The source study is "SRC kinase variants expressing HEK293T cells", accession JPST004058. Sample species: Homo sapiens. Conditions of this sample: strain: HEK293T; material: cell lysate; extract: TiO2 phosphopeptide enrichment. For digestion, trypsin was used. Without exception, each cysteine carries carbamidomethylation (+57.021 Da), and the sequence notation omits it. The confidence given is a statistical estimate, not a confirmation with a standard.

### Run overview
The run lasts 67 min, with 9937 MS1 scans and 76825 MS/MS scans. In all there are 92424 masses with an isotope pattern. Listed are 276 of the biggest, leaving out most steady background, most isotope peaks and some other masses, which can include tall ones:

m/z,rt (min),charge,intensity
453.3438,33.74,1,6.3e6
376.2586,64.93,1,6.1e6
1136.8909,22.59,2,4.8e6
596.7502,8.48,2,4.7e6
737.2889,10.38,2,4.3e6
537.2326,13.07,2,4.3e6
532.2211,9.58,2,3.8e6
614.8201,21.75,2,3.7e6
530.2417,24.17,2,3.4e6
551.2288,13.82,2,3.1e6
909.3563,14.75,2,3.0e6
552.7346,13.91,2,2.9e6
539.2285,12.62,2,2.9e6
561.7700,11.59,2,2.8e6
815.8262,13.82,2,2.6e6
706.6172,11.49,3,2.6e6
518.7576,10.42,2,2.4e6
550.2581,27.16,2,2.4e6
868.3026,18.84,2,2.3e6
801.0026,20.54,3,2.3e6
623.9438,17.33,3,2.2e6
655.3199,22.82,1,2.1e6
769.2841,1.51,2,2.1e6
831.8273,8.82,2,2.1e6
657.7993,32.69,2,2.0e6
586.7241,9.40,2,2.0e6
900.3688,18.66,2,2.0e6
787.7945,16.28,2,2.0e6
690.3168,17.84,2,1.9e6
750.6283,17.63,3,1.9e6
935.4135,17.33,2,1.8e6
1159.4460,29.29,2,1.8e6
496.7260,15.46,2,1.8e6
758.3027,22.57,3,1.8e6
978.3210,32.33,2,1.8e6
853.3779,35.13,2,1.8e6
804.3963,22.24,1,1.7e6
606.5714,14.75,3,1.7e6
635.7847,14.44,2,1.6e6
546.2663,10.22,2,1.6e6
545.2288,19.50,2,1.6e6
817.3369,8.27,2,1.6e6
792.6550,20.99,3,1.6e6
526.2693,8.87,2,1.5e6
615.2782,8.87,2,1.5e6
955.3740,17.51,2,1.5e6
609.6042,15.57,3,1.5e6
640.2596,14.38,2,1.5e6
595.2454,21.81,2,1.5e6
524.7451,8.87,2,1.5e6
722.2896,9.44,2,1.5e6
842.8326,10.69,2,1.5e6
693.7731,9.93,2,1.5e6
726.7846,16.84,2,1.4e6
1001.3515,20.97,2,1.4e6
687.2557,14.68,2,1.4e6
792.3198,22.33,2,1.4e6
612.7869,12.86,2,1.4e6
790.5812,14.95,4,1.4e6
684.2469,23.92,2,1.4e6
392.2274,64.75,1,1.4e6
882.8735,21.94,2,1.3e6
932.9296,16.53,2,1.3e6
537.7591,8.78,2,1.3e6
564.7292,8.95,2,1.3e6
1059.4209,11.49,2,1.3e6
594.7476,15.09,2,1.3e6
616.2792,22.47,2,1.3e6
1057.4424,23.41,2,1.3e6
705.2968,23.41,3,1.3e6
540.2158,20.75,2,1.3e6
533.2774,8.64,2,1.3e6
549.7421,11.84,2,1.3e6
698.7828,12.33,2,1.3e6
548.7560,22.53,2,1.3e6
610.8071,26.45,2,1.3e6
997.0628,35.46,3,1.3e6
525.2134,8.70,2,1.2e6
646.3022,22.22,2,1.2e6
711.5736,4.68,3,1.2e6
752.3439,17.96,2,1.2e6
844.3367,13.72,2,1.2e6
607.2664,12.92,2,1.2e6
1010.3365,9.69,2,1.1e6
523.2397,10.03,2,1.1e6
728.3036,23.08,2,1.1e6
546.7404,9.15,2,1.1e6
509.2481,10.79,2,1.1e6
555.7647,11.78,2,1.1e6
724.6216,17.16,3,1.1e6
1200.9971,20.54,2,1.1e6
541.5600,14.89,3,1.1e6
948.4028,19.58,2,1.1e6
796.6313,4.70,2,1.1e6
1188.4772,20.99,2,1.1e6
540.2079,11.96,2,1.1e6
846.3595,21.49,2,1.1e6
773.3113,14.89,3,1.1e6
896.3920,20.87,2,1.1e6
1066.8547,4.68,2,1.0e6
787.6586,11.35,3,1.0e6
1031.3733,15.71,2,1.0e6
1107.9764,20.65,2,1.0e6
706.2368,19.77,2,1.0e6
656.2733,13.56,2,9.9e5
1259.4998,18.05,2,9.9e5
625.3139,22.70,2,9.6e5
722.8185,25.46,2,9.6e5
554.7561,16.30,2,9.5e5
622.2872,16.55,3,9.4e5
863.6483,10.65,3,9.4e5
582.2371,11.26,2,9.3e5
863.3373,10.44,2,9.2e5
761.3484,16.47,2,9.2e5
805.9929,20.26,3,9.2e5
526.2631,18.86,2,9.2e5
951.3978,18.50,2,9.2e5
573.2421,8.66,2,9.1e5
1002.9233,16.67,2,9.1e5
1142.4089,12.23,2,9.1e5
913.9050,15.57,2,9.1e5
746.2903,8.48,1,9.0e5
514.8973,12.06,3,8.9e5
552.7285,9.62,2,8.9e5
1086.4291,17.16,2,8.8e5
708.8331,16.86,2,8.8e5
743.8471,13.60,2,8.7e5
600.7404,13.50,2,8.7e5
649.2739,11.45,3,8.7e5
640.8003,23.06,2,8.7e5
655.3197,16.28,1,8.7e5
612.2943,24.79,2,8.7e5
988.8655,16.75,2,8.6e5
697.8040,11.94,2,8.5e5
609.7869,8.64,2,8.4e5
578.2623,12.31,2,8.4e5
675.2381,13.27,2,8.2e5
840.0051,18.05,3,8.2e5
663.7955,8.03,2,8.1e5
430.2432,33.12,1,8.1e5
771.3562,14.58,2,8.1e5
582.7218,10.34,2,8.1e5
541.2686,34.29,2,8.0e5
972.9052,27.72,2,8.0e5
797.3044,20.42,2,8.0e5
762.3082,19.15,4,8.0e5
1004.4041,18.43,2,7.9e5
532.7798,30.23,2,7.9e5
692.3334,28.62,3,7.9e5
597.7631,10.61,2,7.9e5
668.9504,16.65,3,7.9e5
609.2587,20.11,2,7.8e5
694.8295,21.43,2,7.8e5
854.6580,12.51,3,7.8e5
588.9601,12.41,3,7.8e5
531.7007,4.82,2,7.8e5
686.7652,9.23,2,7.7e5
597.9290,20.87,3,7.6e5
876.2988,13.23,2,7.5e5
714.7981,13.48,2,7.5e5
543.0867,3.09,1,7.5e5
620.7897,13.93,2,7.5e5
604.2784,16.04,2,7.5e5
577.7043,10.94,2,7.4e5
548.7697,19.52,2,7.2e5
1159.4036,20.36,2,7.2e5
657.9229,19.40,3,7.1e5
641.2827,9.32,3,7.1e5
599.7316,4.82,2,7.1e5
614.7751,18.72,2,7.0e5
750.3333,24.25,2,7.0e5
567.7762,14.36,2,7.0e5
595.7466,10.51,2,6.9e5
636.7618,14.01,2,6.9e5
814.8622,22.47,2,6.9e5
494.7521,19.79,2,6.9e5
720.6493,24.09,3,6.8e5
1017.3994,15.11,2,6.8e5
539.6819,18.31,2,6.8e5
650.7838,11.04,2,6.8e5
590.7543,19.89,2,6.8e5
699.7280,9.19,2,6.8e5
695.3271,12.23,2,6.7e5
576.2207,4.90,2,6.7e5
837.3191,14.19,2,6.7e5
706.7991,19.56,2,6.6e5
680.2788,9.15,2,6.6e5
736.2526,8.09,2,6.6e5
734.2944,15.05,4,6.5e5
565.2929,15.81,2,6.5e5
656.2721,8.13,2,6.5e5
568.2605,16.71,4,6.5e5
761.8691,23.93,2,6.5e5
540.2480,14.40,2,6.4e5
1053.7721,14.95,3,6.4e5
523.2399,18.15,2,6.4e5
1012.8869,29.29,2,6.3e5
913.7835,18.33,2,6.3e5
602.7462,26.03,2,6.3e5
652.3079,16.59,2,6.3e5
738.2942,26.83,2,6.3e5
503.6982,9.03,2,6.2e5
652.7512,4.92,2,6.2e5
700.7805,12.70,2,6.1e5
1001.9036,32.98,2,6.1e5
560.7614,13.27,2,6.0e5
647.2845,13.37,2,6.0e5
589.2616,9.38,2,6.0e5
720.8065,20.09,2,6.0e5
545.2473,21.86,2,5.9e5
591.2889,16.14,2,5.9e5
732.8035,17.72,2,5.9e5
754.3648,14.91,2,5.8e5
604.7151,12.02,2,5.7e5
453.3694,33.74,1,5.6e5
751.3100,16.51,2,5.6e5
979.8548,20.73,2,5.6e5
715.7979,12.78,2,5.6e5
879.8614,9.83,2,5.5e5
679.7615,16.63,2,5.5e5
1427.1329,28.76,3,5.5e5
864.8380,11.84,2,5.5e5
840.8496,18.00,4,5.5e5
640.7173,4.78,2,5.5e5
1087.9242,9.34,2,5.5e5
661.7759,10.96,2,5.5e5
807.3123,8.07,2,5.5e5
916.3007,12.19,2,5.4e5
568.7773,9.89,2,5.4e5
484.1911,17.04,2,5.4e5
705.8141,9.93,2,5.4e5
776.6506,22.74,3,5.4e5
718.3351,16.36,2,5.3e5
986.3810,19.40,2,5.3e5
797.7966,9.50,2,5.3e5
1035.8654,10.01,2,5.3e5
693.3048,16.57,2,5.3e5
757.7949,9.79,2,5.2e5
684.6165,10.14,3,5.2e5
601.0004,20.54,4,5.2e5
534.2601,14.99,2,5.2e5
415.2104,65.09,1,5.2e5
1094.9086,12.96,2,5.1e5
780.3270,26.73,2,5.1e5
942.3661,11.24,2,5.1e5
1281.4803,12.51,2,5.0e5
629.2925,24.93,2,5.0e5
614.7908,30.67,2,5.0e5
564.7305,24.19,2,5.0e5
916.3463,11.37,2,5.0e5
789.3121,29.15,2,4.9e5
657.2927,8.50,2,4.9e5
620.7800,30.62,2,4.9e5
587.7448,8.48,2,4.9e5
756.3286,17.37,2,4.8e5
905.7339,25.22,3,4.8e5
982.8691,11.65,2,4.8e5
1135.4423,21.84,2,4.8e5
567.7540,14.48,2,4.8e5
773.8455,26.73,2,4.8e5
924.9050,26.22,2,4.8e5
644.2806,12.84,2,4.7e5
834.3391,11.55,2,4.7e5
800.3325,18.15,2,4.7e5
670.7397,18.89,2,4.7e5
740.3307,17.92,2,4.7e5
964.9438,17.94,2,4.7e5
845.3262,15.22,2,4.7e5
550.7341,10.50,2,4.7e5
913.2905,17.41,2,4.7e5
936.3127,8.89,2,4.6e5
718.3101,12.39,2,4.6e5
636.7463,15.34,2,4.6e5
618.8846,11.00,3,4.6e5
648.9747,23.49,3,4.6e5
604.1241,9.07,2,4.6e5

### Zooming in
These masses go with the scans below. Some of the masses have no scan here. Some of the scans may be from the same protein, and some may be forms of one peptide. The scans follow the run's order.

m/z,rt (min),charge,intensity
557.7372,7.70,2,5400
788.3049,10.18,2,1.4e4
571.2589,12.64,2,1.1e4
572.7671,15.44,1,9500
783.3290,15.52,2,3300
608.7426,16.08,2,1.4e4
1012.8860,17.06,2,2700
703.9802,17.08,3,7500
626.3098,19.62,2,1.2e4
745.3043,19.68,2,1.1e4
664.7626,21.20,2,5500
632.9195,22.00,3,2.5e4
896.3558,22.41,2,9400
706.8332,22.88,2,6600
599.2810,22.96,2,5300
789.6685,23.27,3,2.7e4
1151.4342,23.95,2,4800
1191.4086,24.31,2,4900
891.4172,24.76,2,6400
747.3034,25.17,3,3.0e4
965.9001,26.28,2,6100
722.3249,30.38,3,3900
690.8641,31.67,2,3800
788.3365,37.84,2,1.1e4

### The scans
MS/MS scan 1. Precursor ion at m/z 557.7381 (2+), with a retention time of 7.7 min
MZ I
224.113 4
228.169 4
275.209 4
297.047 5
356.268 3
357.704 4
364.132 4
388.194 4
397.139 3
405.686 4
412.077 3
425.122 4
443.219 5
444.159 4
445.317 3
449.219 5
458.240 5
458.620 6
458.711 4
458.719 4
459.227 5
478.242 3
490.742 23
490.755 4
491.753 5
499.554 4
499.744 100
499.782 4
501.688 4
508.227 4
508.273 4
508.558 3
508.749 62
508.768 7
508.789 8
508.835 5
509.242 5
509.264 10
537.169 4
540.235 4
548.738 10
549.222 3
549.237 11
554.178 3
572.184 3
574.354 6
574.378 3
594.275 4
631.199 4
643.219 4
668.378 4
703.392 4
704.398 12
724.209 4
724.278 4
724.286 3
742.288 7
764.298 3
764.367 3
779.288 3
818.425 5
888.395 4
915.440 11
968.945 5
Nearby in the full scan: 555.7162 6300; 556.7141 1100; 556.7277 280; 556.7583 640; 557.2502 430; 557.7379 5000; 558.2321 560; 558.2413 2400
Shortlist:
- ES[+79.9663]DEEAVKK (very likely, 85%)
Source protein: U4/U6 small nuclear ribonucleoprotein Prp3 (PRPF3, O43395)
Matched peaks:
y2: 275.209
b2: 297.047
y3-H2O: 356.268
b3: 412.077
y4: 445.317
precursor-H3PO4++: 508.749
precursor-H2O++: 548.738
precursor-NH3++: 549.222
precursor-H2O++ isotope: 549.237
b5-H3PO4: 572.184
y5: 574.354
b6-H3PO4: 643.219
y6: 703.392
b7-H3PO4: 742.288
y7: 818.425

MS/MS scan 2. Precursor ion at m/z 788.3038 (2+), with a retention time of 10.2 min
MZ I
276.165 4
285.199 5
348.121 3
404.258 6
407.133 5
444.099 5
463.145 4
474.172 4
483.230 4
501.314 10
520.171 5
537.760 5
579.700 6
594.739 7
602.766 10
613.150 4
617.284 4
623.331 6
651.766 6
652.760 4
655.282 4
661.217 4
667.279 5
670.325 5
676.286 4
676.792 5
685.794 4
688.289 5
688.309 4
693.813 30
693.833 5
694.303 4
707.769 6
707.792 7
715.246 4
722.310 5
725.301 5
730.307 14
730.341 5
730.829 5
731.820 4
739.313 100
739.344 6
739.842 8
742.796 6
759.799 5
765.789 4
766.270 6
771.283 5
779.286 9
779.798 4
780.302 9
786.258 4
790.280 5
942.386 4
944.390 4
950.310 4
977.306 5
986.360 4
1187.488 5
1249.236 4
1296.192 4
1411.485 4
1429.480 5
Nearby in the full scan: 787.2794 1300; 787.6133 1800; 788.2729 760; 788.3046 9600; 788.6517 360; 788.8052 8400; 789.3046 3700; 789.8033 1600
Shortlist:
- GSEMDNNCS[+79.9663]PTRK (near certain, 99%)
Source protein: Methyl-CpG-binding domain protein 4 (MBD4, O95243)
Matched peaks:
int. SEM: 348.121
y3: 404.258
int. SEMD: 463.145
y4: 501.314
b5: 520.171
y10-H3PO4++: 602.766
y11-H3PO4++: 667.279
y11-NH3++: 707.769
b12++: 715.246
precursor-H3PO4++: 739.313
y12++: 759.799
precursor-H2O++: 779.286
y7: 942.386
b9-H3PO4: 977.306
b12-H2O: 1411.485
b12: 1429.480

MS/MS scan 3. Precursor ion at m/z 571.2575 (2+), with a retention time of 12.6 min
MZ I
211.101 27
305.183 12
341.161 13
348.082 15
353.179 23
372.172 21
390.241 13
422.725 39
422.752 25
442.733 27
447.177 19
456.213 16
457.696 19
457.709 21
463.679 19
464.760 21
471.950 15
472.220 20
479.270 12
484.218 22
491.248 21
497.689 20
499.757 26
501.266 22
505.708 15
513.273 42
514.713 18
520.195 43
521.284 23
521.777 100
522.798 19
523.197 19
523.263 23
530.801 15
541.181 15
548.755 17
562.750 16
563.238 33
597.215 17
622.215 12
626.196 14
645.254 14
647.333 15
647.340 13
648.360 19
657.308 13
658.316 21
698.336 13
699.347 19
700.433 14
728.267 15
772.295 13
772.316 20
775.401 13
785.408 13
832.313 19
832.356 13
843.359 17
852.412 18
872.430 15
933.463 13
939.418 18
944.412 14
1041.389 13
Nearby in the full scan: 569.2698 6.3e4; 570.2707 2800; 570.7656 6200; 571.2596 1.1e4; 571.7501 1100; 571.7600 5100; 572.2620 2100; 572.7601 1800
Shortlist:
- LNAAHYS[+79.9663]TGK (likely, 65%)
- LNAAHY[+79.9663]STGK (long shot, 20%)
Too few site-determining ions to place the modification firmly.
Source protein: RING-type E3 ubiquitin-protein ligase PPIL2 (PPIL2, Q13356)
Matched peaks, assuming the first:
y3: 305.183
b4-NH3: 353.179
y8++: 457.696
y9-H2O++: 505.708
y9++: 514.713
precursor-NH3++: 562.750
y6: 772.295

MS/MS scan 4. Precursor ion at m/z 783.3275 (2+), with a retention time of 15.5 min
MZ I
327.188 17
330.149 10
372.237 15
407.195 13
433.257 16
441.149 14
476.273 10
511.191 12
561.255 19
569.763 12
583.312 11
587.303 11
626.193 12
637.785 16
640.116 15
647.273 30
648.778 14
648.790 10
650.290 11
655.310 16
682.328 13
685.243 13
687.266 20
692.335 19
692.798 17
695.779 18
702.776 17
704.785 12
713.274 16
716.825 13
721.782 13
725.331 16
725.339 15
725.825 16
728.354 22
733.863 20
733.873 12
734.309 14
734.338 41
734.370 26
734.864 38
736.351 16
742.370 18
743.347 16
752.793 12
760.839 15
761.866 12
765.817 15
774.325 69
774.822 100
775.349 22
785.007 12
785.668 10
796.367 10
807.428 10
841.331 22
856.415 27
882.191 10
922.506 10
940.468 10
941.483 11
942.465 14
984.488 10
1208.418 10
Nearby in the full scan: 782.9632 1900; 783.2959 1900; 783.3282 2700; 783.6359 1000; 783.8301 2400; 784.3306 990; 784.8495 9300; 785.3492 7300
Shortlist:
- ASNGDT[+79.9663]PTHEDLTK (very likely, 95%)
Source protein: Protein 4.1 (EPB41, P11171)
Matched peaks:
y4: 476.273
y9++: 561.255
y10-H3PO4++: 569.763
y5-H2O: 587.303
b6: 626.193
y11++: 647.273
y12-H3PO4++: 655.310
y12-NH3++: 695.779
y6-NH3: 725.339
precursor-H3PO4++: 734.338
y6: 742.370
precursor-H2O++: 774.325
precursor-NH3++: 774.822
y8: 940.468

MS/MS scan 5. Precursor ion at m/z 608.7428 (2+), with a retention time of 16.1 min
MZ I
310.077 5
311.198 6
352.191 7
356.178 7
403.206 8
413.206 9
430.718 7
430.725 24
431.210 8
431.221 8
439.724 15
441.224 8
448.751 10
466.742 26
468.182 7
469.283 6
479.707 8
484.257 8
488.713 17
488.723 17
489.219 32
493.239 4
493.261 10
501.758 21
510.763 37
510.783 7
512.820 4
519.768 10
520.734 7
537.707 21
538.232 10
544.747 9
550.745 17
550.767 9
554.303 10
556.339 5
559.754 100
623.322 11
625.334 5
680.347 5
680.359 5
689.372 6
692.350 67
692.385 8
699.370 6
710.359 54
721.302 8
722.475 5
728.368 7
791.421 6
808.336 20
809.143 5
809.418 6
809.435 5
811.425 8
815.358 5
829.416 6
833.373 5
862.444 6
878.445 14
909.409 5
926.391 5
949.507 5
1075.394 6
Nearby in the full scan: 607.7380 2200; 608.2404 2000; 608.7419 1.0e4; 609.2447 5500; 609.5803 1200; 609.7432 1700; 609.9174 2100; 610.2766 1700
Shortlist:
- AAS[+79.9663]VSS[+79.9663]LHER (near certain, 98%)
Source protein: Kinesin-like protein KIF1A (KIF1A, Q12756)
Matched peaks:
b3: 310.077
y3: 441.224
y8-H3PO4++: 488.713
y8++: 537.707
y4: 554.303
precursor-H3PO4++: 559.754
y5-H3PO4: 623.322
y6-H3PO4: 710.359
y5: 721.302
y6: 808.336
y7-H3PO4: 809.418
b8-H3PO4: 815.358

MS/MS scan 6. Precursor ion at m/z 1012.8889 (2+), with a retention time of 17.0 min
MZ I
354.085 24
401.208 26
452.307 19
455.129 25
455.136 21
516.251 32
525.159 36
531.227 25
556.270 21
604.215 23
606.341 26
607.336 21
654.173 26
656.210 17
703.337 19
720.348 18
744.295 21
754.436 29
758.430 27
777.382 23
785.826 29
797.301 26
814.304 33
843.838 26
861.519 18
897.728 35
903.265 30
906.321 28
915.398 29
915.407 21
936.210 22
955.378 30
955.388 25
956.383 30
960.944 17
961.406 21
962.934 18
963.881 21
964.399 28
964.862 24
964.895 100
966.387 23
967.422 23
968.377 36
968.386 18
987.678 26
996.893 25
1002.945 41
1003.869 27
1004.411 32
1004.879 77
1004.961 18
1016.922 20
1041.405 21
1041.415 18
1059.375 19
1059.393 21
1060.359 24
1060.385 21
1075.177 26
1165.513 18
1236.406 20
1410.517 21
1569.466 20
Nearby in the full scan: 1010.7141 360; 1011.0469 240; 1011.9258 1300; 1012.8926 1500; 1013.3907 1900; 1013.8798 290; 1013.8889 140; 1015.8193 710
Shortlist:
- SWTSSGSSCQSS[+79.9663]SSQPER (long shot, 30%)
- SWTSSGSSCQS[+79.9663]SSSQPER (long shot, 15%)
- S[+79.9663]WTSSGSSCQSSSSQPER (long shot, 5%)
Too few site-determining ions to place the modification firmly.
Source protein: Microtubule-associated serine/threonine-protein kinase 3 (MAST3, O60307), if the peptide is right
Matched peaks, assuming the first:
y3: 401.208
b5-H2O: 531.227
y6: 703.337
precursor-H3PO4++: 963.881
precursor-H2O++: 1003.869

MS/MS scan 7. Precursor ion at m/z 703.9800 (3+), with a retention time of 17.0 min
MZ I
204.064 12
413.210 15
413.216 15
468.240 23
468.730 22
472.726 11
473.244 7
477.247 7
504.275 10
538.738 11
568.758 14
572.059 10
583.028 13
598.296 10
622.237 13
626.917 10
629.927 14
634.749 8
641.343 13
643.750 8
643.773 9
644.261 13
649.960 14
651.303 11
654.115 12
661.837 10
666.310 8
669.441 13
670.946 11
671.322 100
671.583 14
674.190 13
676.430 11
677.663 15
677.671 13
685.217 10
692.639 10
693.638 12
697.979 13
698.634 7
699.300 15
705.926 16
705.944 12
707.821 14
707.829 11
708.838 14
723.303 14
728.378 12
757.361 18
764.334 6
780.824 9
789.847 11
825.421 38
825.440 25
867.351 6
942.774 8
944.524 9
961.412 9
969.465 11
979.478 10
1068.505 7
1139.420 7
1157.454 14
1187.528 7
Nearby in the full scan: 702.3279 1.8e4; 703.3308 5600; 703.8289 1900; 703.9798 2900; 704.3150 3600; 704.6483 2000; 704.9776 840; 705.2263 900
Shortlist:
- S[+79.9663]GRESVSTASDQPSHSLER (toss-up, 50%)
- SGRES[+79.9663]VSTASDQPSHSLER (toss-up, 40%)
Too few site-determining ions to place the modification firmly.
Source protein: Partitioning defective 3 homolog (PARD3, Q8TEW0)
Matched peaks, assuming the first:
y7++: 413.216
y8-H2O++: 468.240
y8-NH3++: 468.730
b10-H3PO4++: 472.726
y8++: 477.247
y4: 504.275
b6-H3PO4: 598.296
b12-NH3++: 634.749
y5: 641.343
precursor-H3PO4+++: 671.322
precursor-H2O+++: 697.979
y13++: 707.829
y6: 728.378
y14++: 757.361
y7: 825.421
y9: 1068.505
b11-H2O: 1139.420
b11: 1157.454
b12-H3PO4: 1187.528

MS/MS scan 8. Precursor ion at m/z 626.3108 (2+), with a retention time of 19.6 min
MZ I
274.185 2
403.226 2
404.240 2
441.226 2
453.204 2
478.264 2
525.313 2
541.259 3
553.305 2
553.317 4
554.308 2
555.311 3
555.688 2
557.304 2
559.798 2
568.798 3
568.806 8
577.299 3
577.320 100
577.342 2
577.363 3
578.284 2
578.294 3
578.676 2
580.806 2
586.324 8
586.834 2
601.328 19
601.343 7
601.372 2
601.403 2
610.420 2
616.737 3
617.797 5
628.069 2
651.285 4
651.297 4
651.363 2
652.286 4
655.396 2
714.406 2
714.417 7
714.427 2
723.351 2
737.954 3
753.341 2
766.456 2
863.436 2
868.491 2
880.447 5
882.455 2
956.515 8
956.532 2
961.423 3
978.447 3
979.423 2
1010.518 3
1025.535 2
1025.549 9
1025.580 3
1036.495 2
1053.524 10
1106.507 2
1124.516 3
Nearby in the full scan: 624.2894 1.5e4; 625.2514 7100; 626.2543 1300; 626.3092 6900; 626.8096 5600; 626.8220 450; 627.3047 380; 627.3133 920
Shortlist:
- KS[+79.9663]NQIPTEVR (near certain, 99%)
Source protein: FUN14 domain-containing protein 2 (FUNDC2, Q9BWH2)
Matched peaks:
y2: 274.185
y3: 403.226
b5-H3PO4: 553.305
precursor-H3PO4++: 577.320
y5: 601.328
precursor-NH3++: 617.797
b5: 651.285
y6: 714.417
b8-H3PO4: 880.447
y8: 956.515
b8: 978.447
y9-H3PO4: 1025.535
y9-NH3: 1106.507

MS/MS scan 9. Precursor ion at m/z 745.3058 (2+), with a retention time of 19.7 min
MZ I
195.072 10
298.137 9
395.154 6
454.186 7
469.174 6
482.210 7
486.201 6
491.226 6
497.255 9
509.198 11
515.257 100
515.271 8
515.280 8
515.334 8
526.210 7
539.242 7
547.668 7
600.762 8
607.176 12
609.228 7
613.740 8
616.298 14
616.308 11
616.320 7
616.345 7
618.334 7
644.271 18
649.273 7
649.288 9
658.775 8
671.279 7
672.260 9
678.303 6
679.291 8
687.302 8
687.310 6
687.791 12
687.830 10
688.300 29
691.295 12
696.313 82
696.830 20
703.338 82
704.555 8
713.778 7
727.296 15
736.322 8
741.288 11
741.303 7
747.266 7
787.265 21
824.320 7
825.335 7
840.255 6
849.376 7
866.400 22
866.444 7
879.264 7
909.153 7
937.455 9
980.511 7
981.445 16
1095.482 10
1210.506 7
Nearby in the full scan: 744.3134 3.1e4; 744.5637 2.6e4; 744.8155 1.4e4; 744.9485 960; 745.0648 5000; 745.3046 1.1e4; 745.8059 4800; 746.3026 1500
Shortlist:
- S[+79.9663]LDNNYSTPNER (very likely, 90%)
Source protein: Catenin delta-1 (CTNND1, O60716)
Matched peaks:
b3-H3PO4: 298.137
y8-NH3++: 482.210
y4: 515.257
b5-NH3: 607.176
y5: 616.308
precursor-H3PO4++: 696.313
y6: 703.338
b6: 787.265
y7-NH3: 849.376
y7: 866.400

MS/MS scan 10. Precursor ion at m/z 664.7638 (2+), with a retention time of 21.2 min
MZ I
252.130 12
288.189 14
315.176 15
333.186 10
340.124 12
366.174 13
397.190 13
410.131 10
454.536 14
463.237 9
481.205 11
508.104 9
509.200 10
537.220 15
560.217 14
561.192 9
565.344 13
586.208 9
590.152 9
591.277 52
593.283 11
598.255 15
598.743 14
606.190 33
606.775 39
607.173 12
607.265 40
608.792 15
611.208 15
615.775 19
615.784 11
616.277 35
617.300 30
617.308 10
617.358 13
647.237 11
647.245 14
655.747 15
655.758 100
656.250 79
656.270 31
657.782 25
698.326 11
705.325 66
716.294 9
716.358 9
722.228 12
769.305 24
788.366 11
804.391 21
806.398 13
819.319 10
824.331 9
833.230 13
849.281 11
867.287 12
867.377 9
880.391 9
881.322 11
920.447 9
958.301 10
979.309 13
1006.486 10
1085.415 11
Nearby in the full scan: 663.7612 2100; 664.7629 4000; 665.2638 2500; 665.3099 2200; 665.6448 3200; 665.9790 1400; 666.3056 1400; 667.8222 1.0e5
Shortlist:
- QDS[+79.9663]NVNEEWK (near certain, 99%)
Source protein: Phosphoinositide 3-kinase regulatory subunit 4 (PIK3R4, Q99570)
Matched peaks:
y2: 333.186
b4-NH3: 508.104
y4: 591.277
b5-H2O: 606.190
b5-NH3: 607.173
precursor-H3PO4++: 615.775
precursor-H2O++: 655.758
precursor-NH3++: 656.250
y5: 705.325
b7-H3PO4: 769.305
y6: 804.391
b7-H2O: 849.281
b7: 867.287
b8-NH3: 979.309
y8: 1085.415

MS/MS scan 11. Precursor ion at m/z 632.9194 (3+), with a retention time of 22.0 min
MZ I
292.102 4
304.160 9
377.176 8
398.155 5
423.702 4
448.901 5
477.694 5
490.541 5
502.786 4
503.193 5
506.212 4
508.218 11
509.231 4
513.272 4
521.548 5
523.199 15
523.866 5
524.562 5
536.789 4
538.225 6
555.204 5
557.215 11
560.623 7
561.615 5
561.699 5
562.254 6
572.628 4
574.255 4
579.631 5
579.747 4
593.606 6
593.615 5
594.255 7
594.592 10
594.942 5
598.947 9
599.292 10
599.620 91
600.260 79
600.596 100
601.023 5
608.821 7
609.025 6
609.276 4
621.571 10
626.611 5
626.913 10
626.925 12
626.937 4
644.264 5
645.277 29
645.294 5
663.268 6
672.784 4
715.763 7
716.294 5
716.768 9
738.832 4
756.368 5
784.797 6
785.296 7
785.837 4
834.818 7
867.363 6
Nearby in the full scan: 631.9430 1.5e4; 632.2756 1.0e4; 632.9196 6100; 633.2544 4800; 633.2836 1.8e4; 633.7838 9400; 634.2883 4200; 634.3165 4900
Shortlist:
- DLTHS[+79.9663]DSESSLHMSDR (long shot, 25%)
- DLTHSDSES[+79.9663]SLHMSDR (long shot, 25%)
- DLTHSDSESS[+79.9663]LHMSDR (long shot, 20%)
- DLTHSDS[+79.9663]ESSLHMSDR (long shot, 15%)
Too few site-determining ions to place the modification firmly.
Source protein: Stromal interaction molecule 1 (STIM1, Q13586)
Matched peaks, assuming the first:
y3: 377.176
b9-H3PO4++: 477.694
y4: 508.218
y13+++: 523.199
precursor-H3PO4+++: 600.260
precursor-H3PO4+++ isotope: 600.596
precursor-H2O+++: 626.913
y5: 645.277
y12++: 715.763
y14-H3PO4++: 785.837
y14++: 834.818

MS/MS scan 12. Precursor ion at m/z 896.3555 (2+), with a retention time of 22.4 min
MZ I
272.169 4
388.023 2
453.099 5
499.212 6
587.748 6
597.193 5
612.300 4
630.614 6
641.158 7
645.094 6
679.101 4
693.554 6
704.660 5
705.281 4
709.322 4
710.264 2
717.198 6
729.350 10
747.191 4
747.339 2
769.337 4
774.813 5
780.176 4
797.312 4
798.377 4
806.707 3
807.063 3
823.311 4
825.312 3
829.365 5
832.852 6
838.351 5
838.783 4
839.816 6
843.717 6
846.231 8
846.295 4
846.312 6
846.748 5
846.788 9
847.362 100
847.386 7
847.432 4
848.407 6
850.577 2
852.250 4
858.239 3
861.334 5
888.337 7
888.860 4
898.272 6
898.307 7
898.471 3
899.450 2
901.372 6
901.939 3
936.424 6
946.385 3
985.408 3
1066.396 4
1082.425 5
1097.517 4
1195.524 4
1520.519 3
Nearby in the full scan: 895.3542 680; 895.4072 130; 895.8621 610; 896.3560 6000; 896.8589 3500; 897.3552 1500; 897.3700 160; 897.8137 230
Shortlist:
- SS[+79.9663]ENVLDEEGGRS[+79.9663]PR (likely, 65%)
- S[+79.9663]SENVLDEEGGRS[+79.9663]PR (long shot, 35%)
Too few site-determining ions to place the modification firmly.
Source protein: Microtubule-associated serine/threonine-protein kinase 3 (MAST3, O60307)
Matched peaks, assuming the first:
y2: 272.169
b5-H3PO4: 499.212
b5: 597.193
b6-H3PO4: 612.300
y6: 709.322
b6: 710.264
y13++: 769.337
a7: 797.312
b7: 825.312
y7: 838.351
precursor-H3PO4++: 847.362
b9-H3PO4: 985.408
y9: 1082.425
y10-H3PO4: 1097.517
y10: 1195.524
b13: 1520.519

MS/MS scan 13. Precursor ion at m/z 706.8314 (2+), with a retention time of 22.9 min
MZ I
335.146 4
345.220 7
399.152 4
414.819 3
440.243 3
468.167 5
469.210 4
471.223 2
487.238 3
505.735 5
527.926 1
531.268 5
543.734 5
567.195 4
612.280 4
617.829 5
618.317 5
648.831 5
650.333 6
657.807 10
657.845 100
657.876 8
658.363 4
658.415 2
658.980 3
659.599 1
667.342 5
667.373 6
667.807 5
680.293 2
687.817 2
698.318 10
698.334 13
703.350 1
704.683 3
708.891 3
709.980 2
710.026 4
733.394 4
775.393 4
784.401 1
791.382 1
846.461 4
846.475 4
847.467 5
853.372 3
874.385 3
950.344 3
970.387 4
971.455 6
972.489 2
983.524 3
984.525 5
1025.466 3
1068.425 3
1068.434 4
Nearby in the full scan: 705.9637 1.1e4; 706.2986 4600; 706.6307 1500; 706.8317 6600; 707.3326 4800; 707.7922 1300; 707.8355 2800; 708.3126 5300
Shortlist:
- RNES[+79.9663]LTATDGLR (very likely, 90%)
Source protein: SH3 and PX domain-containing protein 2A (SH3PXD2A, Q5TCZ1)
Matched peaks:
y3: 345.220
b4-H3PO4: 469.210
b4: 567.195
precursor-H3PO4++: 657.845
precursor-NH3++: 698.318
y7: 733.394
y8: 846.461
b9: 1068.434

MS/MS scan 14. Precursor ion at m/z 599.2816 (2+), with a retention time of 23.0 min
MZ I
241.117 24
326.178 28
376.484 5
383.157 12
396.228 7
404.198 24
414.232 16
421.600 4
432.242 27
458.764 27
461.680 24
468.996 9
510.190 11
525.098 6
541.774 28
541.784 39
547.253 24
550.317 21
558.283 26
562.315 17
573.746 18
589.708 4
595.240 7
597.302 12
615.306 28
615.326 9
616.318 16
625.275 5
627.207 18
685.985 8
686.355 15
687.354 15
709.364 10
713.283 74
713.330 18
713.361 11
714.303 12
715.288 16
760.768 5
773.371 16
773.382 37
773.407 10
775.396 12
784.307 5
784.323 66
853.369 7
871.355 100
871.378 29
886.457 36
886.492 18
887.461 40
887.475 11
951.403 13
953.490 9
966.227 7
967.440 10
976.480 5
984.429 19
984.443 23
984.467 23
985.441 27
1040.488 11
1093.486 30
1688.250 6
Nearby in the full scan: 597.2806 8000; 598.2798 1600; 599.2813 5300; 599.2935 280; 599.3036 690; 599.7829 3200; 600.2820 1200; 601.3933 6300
Shortlist:
- NVLSAGGS[+79.9663]GEVK (near certain, 99%)
Source protein: Serine/threonine-protein kinase Nek1 (NEK1, Q96PY6)
Matched peaks:
b4-H2O: 396.228
b4: 414.232
y4: 432.242
y6-H3PO4: 558.283
y7-H3PO4: 615.306
y8-H3PO4: 686.355
y7: 713.283
y9-H3PO4: 773.382
y8: 784.323
y9: 871.355
y10-H3PO4: 886.457
y10-H3PO4 isotope: 887.461
y10: 984.443
y10 isotope: 985.441

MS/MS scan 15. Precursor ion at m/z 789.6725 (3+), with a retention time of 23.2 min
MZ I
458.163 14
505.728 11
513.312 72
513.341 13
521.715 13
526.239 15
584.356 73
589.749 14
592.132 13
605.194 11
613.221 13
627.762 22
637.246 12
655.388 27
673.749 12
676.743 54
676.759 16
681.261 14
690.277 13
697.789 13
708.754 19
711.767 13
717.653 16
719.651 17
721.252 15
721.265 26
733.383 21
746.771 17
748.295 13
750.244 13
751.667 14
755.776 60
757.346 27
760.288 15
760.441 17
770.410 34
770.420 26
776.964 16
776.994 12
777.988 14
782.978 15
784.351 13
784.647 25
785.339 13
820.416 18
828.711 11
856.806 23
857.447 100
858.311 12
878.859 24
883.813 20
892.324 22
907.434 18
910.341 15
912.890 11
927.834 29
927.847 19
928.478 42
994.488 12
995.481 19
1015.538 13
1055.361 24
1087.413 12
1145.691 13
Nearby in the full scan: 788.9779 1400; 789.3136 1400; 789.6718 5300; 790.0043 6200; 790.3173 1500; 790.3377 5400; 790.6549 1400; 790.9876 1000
Shortlist:
- S[+79.9663]VSESHTSCPAESASDAAPLQR (toss-up, 45%)
- SVS[+79.9663]ESHTSCPAESASDAAPLQR (long shot, 15%)
- SVSES[+79.9663]HTSCPAESASDAAPLQR (long shot, 15%)
- SVSESHTS[+79.9663]CPAESASDAAPLQR (long shot, 10%)
Too few site-determining ions to place the modification firmly.
Source protein: TBC1 domain family member 22A (TBC1D22A, Q8WUA7)
Matched peaks, assuming the first:
y4: 513.312
y5: 584.356
b12-H3PO4++: 627.762
y6: 655.388
b12++: 676.743
b14-H2O++: 746.771
b14++: 755.776
y7: 770.420
b16++: 856.806
y8: 857.447
b18-H3PO4++: 878.859
b17++: 892.324
b18++: 927.847
y9: 928.478
b9: 1055.361

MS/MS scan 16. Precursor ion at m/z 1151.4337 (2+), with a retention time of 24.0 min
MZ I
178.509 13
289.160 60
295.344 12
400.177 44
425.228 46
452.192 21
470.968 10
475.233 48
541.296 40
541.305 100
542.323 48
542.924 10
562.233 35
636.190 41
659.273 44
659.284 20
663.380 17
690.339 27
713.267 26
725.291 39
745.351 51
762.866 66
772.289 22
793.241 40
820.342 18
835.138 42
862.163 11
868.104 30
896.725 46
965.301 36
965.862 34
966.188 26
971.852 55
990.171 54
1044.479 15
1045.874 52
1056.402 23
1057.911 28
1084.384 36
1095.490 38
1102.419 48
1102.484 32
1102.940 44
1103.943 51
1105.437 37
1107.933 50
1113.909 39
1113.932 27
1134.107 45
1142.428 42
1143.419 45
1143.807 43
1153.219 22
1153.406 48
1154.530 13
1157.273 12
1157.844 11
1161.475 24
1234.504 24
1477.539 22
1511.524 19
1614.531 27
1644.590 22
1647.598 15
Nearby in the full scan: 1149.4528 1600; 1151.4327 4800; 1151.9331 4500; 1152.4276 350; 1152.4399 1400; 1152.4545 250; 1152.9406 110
Shortlist:
- RVSADSEEDS[+79.9663]DEQDPGQWDG (very likely, 85%)
Source protein: WASP homolog-associated protein with actin, membranes and microtubules (WHAMM, Q8TF30)
Matched peaks:
y5: 562.233
y6: 659.273
b7: 745.351
b18++: 1056.402
precursor-H3PO4++: 1102.419
b19++: 1113.909
precursor-H2O++: 1142.428
b13-NH3: 1511.524

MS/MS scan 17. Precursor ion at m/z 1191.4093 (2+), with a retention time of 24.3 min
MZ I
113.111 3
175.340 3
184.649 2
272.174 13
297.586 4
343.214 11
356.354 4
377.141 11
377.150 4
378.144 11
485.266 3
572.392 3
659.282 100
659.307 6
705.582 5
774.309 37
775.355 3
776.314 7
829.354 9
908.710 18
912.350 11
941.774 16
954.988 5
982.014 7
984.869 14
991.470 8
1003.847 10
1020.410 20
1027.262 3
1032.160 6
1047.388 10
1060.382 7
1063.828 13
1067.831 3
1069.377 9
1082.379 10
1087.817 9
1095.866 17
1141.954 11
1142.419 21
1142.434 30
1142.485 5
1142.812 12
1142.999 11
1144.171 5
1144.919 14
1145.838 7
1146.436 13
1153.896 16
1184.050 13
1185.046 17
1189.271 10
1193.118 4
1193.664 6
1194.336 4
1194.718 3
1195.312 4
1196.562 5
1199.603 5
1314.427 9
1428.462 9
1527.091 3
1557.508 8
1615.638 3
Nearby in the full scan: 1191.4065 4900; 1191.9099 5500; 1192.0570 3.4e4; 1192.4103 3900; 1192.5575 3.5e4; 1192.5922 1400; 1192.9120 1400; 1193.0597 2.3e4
Shortlist:
- RVSADS[+79.9663]EEDS[+79.9663]DEQDPGQWDG (likely, 80%)
- RVS[+79.9663]ADSEEDS[+79.9663]DEQDPGQWDG (long shot, 15%)
Too few site-determining ions to place the modification firmly.
Source protein: WASP homolog-associated protein with actin, membranes and microtubules (WHAMM, Q8TF30)
Matched peaks, assuming the first:
b3: 343.214
y6: 659.282
y7: 774.309
b18-H3PO4++: 1047.388
b9: 1069.377
precursor-H3PO4++: 1142.419
y10: 1146.436
b19++: 1153.896
y12: 1428.462
y13: 1557.508

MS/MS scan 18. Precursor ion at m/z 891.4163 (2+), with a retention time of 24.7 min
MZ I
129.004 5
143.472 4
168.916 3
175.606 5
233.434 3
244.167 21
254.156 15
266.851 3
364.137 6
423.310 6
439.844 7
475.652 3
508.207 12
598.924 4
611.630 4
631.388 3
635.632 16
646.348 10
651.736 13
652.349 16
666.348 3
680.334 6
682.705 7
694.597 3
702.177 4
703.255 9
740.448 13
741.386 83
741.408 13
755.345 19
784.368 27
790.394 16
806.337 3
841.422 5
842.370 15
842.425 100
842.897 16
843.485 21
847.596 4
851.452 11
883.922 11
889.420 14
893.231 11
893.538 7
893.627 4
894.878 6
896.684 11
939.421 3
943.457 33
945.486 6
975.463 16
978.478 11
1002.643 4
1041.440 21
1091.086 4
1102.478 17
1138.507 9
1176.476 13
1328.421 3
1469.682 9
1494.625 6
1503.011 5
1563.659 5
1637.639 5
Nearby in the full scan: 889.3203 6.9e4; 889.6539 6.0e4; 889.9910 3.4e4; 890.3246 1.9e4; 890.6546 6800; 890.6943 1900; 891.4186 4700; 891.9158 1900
Shortlist:
- PRPEAEPPS[+79.9663]PPSGDLR (long shot, 30%)
Source protein: TBC1 domain family member 22A (TBC1D22A, Q8WUA7), if the peptide is right
Matched peaks:
b2: 254.156
b6: 680.334
y7: 741.386
precursor-H3PO4++: 842.425
y15++: 842.897
b9-H3PO4: 943.457
b9: 1041.440
y10: 1102.478
b10: 1138.507
b14: 1494.625

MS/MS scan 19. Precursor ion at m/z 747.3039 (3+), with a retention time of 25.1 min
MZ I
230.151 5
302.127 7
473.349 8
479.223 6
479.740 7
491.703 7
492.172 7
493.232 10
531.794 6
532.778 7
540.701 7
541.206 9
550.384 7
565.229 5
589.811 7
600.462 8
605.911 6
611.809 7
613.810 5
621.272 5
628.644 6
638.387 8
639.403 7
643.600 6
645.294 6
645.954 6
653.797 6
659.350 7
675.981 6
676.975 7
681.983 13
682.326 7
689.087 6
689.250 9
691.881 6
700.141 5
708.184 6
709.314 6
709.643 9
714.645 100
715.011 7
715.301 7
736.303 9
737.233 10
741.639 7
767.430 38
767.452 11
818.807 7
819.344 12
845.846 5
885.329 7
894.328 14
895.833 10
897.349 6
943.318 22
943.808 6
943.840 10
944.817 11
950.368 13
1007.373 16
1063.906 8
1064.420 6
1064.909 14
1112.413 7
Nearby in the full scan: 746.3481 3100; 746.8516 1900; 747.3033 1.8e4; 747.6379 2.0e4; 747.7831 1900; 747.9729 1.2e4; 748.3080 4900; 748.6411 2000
Shortlist:
- LLKPGEEPS[+79.9663]EYT[+79.9663]DEEDTK (likely, 80%)
- LLKPGEEPS[+79.9663]EY[+79.9663]TDEEDTK (long shot, 10%)
- LLKPGEEPSEY[+79.9663]T[+79.9663]DEEDTK (long shot, 5%)
Too few site-determining ions to place the modification firmly.
Source protein: Membrane-associated progesterone receptor component 2 (PGRMC2, O15173)
Matched peaks, assuming the first:
y2-H2O: 230.151
y8-H3PO4++: 491.703
y5: 621.272
b6: 638.387
precursor-H3PO4+++: 714.645
y6: 736.303
y11++: 737.233
b7: 767.430
y7-H3PO4: 819.344
y15-H3PO4++: 894.328
y15++: 943.318
y16++: 1007.373
y17++: 1063.906

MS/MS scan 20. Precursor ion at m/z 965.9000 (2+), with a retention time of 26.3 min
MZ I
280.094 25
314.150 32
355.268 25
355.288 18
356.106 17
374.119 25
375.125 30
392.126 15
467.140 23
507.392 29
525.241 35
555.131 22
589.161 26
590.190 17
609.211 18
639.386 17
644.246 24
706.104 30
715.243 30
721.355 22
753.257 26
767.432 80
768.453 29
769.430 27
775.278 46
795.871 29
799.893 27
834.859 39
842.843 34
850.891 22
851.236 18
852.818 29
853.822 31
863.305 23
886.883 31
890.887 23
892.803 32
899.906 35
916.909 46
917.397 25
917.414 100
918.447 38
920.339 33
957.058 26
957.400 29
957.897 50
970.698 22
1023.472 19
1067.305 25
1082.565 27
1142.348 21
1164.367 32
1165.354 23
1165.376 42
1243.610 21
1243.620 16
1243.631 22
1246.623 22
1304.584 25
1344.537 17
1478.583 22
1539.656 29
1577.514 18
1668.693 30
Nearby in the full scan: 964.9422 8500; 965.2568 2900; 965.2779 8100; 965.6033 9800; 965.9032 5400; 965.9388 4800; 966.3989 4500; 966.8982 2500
Shortlist:
- LLKPGEEPSEYT[+79.9663]DEED (toss-up, 45%)
- LLKPGEEPSEY[+79.9663]TDEED (toss-up, 40%)
- LLKPGEEPS[+79.9663]EYTDEED (long shot, 15%)
Too few site-determining ions to place the modification firmly.
Source protein: Membrane-associated progesterone receptor component 2 (PGRMC2, O15173)
Matched peaks, assuming the first:
b3: 355.268
y3-H2O: 374.119
y3: 392.126
int. T[+79.9663]DEE: 555.131
y5-H3PO4: 590.190
b13-H3PO4++: 721.355
y6-H3PO4: 753.257
b7: 767.432
b14++: 834.859
y6: 851.236
y14++: 852.818
precursor-H3PO4++: 916.909
precursor-H3PO4++ isotope: 917.414
precursor-NH3++: 957.400
precursor-NH3++ isotope: 957.897
y8: 1067.305
y9: 1164.367
y9 isotope: 1165.376
b11: 1243.620
b13: 1539.656
b14: 1668.693

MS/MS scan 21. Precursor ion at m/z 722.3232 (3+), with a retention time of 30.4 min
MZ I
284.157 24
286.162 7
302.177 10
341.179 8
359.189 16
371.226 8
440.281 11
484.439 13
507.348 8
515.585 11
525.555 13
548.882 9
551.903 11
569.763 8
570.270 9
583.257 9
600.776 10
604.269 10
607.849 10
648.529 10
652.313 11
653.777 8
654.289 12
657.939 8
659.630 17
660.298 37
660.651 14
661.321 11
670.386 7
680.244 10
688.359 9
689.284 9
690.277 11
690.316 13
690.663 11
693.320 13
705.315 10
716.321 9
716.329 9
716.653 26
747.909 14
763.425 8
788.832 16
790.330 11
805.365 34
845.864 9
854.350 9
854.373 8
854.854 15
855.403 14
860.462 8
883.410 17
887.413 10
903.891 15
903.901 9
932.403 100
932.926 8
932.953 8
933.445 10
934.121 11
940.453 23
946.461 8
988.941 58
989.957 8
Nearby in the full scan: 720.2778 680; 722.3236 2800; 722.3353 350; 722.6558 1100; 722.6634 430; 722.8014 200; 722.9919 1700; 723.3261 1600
Shortlist:
- STIGVMVTAS[+79.9663]HNPEEDNGVK (very likely, 90%)
- STIGVMVT[+79.9663]ASHNPEEDNGVK (long shot, 5%)
Too few site-determining ions to place the modification firmly.
Source protein: Phosphoacetylglucosamine mutase (PGM3, O95394)
Matched peaks, assuming the first:
b3-H2O: 284.157
b4-H2O: 341.179
b4: 359.189
int. TIGV: 371.226
y10++: 569.763
y10++ isotope: 570.270
y11-H3PO4++: 604.269
y18+++: 659.630
y6: 661.321
b7: 688.359
y13-H3PO4++: 690.316
precursor-H2O+++: 716.321
precursor-NH3+++: 716.653
y14++: 788.832
y15-H3PO4++: 805.365
y15++: 854.350
y15++ isotope: 854.854
b9: 860.462
y17-H3PO4++: 883.410
y8: 887.413
y16++: 903.891
y17++: 932.403
y18++: 988.941

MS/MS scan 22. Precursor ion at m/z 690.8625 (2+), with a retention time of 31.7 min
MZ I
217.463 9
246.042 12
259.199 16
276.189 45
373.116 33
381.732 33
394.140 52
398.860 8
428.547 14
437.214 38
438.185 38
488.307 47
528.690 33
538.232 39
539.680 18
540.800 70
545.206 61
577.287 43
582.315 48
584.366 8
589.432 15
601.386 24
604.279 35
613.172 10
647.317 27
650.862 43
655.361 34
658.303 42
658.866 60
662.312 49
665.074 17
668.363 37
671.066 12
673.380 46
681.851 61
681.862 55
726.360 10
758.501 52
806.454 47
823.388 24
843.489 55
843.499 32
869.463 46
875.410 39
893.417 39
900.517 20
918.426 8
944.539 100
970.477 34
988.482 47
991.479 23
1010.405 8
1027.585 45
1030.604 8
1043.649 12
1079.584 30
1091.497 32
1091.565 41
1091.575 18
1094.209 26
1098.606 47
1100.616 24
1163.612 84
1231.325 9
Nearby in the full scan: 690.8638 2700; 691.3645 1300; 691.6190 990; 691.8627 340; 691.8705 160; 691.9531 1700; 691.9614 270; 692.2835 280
Shortlist:
- AFAM[+15.9949]TNQILVEK (very likely, 90%)
Source protein: Carbamoyl-phosphate synthase [ammonia], mitochondrial (CPS1, P31327)
Matched peaks:
y4: 488.307
b5: 538.232
y5-NH3: 584.366
y5: 601.386
precursor-CH4SO++: 658.866
precursor-H2O++: 681.862
y7: 843.489
b8-H2O: 875.410
b8: 893.417
y8: 944.539
b9-H2O: 988.482
y9: 1091.575
y10-CH4SO: 1098.606

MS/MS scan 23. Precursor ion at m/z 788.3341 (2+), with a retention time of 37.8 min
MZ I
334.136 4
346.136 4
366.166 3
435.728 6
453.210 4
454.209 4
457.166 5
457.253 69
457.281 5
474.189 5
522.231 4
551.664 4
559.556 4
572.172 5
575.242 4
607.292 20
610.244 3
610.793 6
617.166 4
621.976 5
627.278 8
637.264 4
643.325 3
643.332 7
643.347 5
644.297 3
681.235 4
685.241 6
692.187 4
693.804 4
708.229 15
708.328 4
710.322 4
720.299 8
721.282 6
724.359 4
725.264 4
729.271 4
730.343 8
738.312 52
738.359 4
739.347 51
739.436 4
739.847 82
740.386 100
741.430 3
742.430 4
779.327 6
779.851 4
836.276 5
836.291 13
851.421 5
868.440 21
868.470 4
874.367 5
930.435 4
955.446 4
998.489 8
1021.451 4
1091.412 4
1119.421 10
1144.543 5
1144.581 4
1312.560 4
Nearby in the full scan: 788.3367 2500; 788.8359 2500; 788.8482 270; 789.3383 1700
Shortlist:
- TYS[+79.9663]FEQPWPNAR (very likely, 85%)
Source protein: Partitioning defective 3 homolog (PARD3, Q8TEW0)
Matched peaks:
b3-H3PO4: 334.136
y4: 457.253
int. S[+79.9663]FEQ: 572.172
y10-H3PO4++: 607.292
y5: 643.332
b5: 708.229
b6-H3PO4: 738.312
precursor-H3PO4++: 739.347
precursor-H3PO4++ isotope: 739.847
y6: 740.386
precursor-H2O++: 779.327
b6: 836.291
y7-NH3: 851.421
y7: 868.440
b8-H3PO4: 1021.451
b8: 1119.421

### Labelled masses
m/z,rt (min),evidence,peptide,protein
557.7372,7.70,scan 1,ES[+79.9663]DEEAVKK,PRPF3
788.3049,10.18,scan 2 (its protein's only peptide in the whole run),GSEMDNNCS[+79.9663]PTRK,MBD4 (rests on one peptide)
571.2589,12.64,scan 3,LNAAHYS[+79.9663]TGK (site uncertain),PPIL2
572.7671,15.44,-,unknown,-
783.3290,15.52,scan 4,ASNGDT[+79.9663]PTHEDLTK,EPB41
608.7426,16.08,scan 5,AAS[+79.9663]VSS[+79.9663]LHER,KIF1A
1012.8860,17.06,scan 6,SWTSSGSSCQSS[+79.9663]SSQPER (only a guess),"MAST3, if the peptide is right"
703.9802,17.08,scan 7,S[+79.9663]GRESVSTASDQPSHSLER (site uncertain),PARD3
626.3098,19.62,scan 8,KS[+79.9663]NQIPTEVR,FUNDC2
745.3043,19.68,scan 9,S[+79.9663]LDNNYSTPNER,CTNND1
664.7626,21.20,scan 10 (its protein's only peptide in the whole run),QDS[+79.9663]NVNEEWK,PIK3R4 (rests on one peptide)
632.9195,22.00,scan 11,DLTHS[+79.9663]DSESSLHMSDR (site uncertain),STIM1
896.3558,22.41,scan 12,SS[+79.9663]ENVLDEEGGRS[+79.9663]PR (site uncertain),MAST3
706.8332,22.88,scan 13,RNES[+79.9663]LTATDGLR,SH3PXD2A
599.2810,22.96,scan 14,NVLSAGGS[+79.9663]GEVK,NEK1
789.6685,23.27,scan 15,S[+79.9663]VSESHTSCPAESASDAAPLQR (site uncertain),TBC1D22A
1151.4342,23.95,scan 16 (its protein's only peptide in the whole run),RVSADSEEDS[+79.9663]DEQDPGQWDG,WHAMM (rests on one peptide)
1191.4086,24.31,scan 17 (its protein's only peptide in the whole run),RVSADS[+79.9663]EEDS[+79.9663]DEQDPGQWDG (site uncertain),WHAMM (rests on one peptide)
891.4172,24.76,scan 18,PRPEAEPPS[+79.9663]PPSGDLR (only a guess),"TBC1D22A, if the peptide is right"
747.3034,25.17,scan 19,LLKPGEEPS[+79.9663]EYT[+79.9663]DEEDTK (site uncertain),PGRMC2
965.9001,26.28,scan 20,LLKPGEEPSEYT[+79.9663]DEED (site uncertain),PGRMC2
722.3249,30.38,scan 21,STIGVMVTAS[+79.9663]HNPEEDNGVK (site uncertain),PGM3
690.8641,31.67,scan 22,AFAM[+15.9949]TNQILVEK,CPS1
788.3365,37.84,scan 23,TYS[+79.9663]FEQPWPNAR,PARD3

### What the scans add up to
- Scans 7 and 23: 2 peptides of Partitioning defective 3 homolog (PARD3, Q8TEW0). These scans cover residues 958-976 and 1176-1187 of its 1356 residues.
- Scans 19 and 20: 2 peptides of Membrane-associated progesterone receptor component 2 (PGRMC2, O15173). These scans cover residues 200-217 of its 223 residues.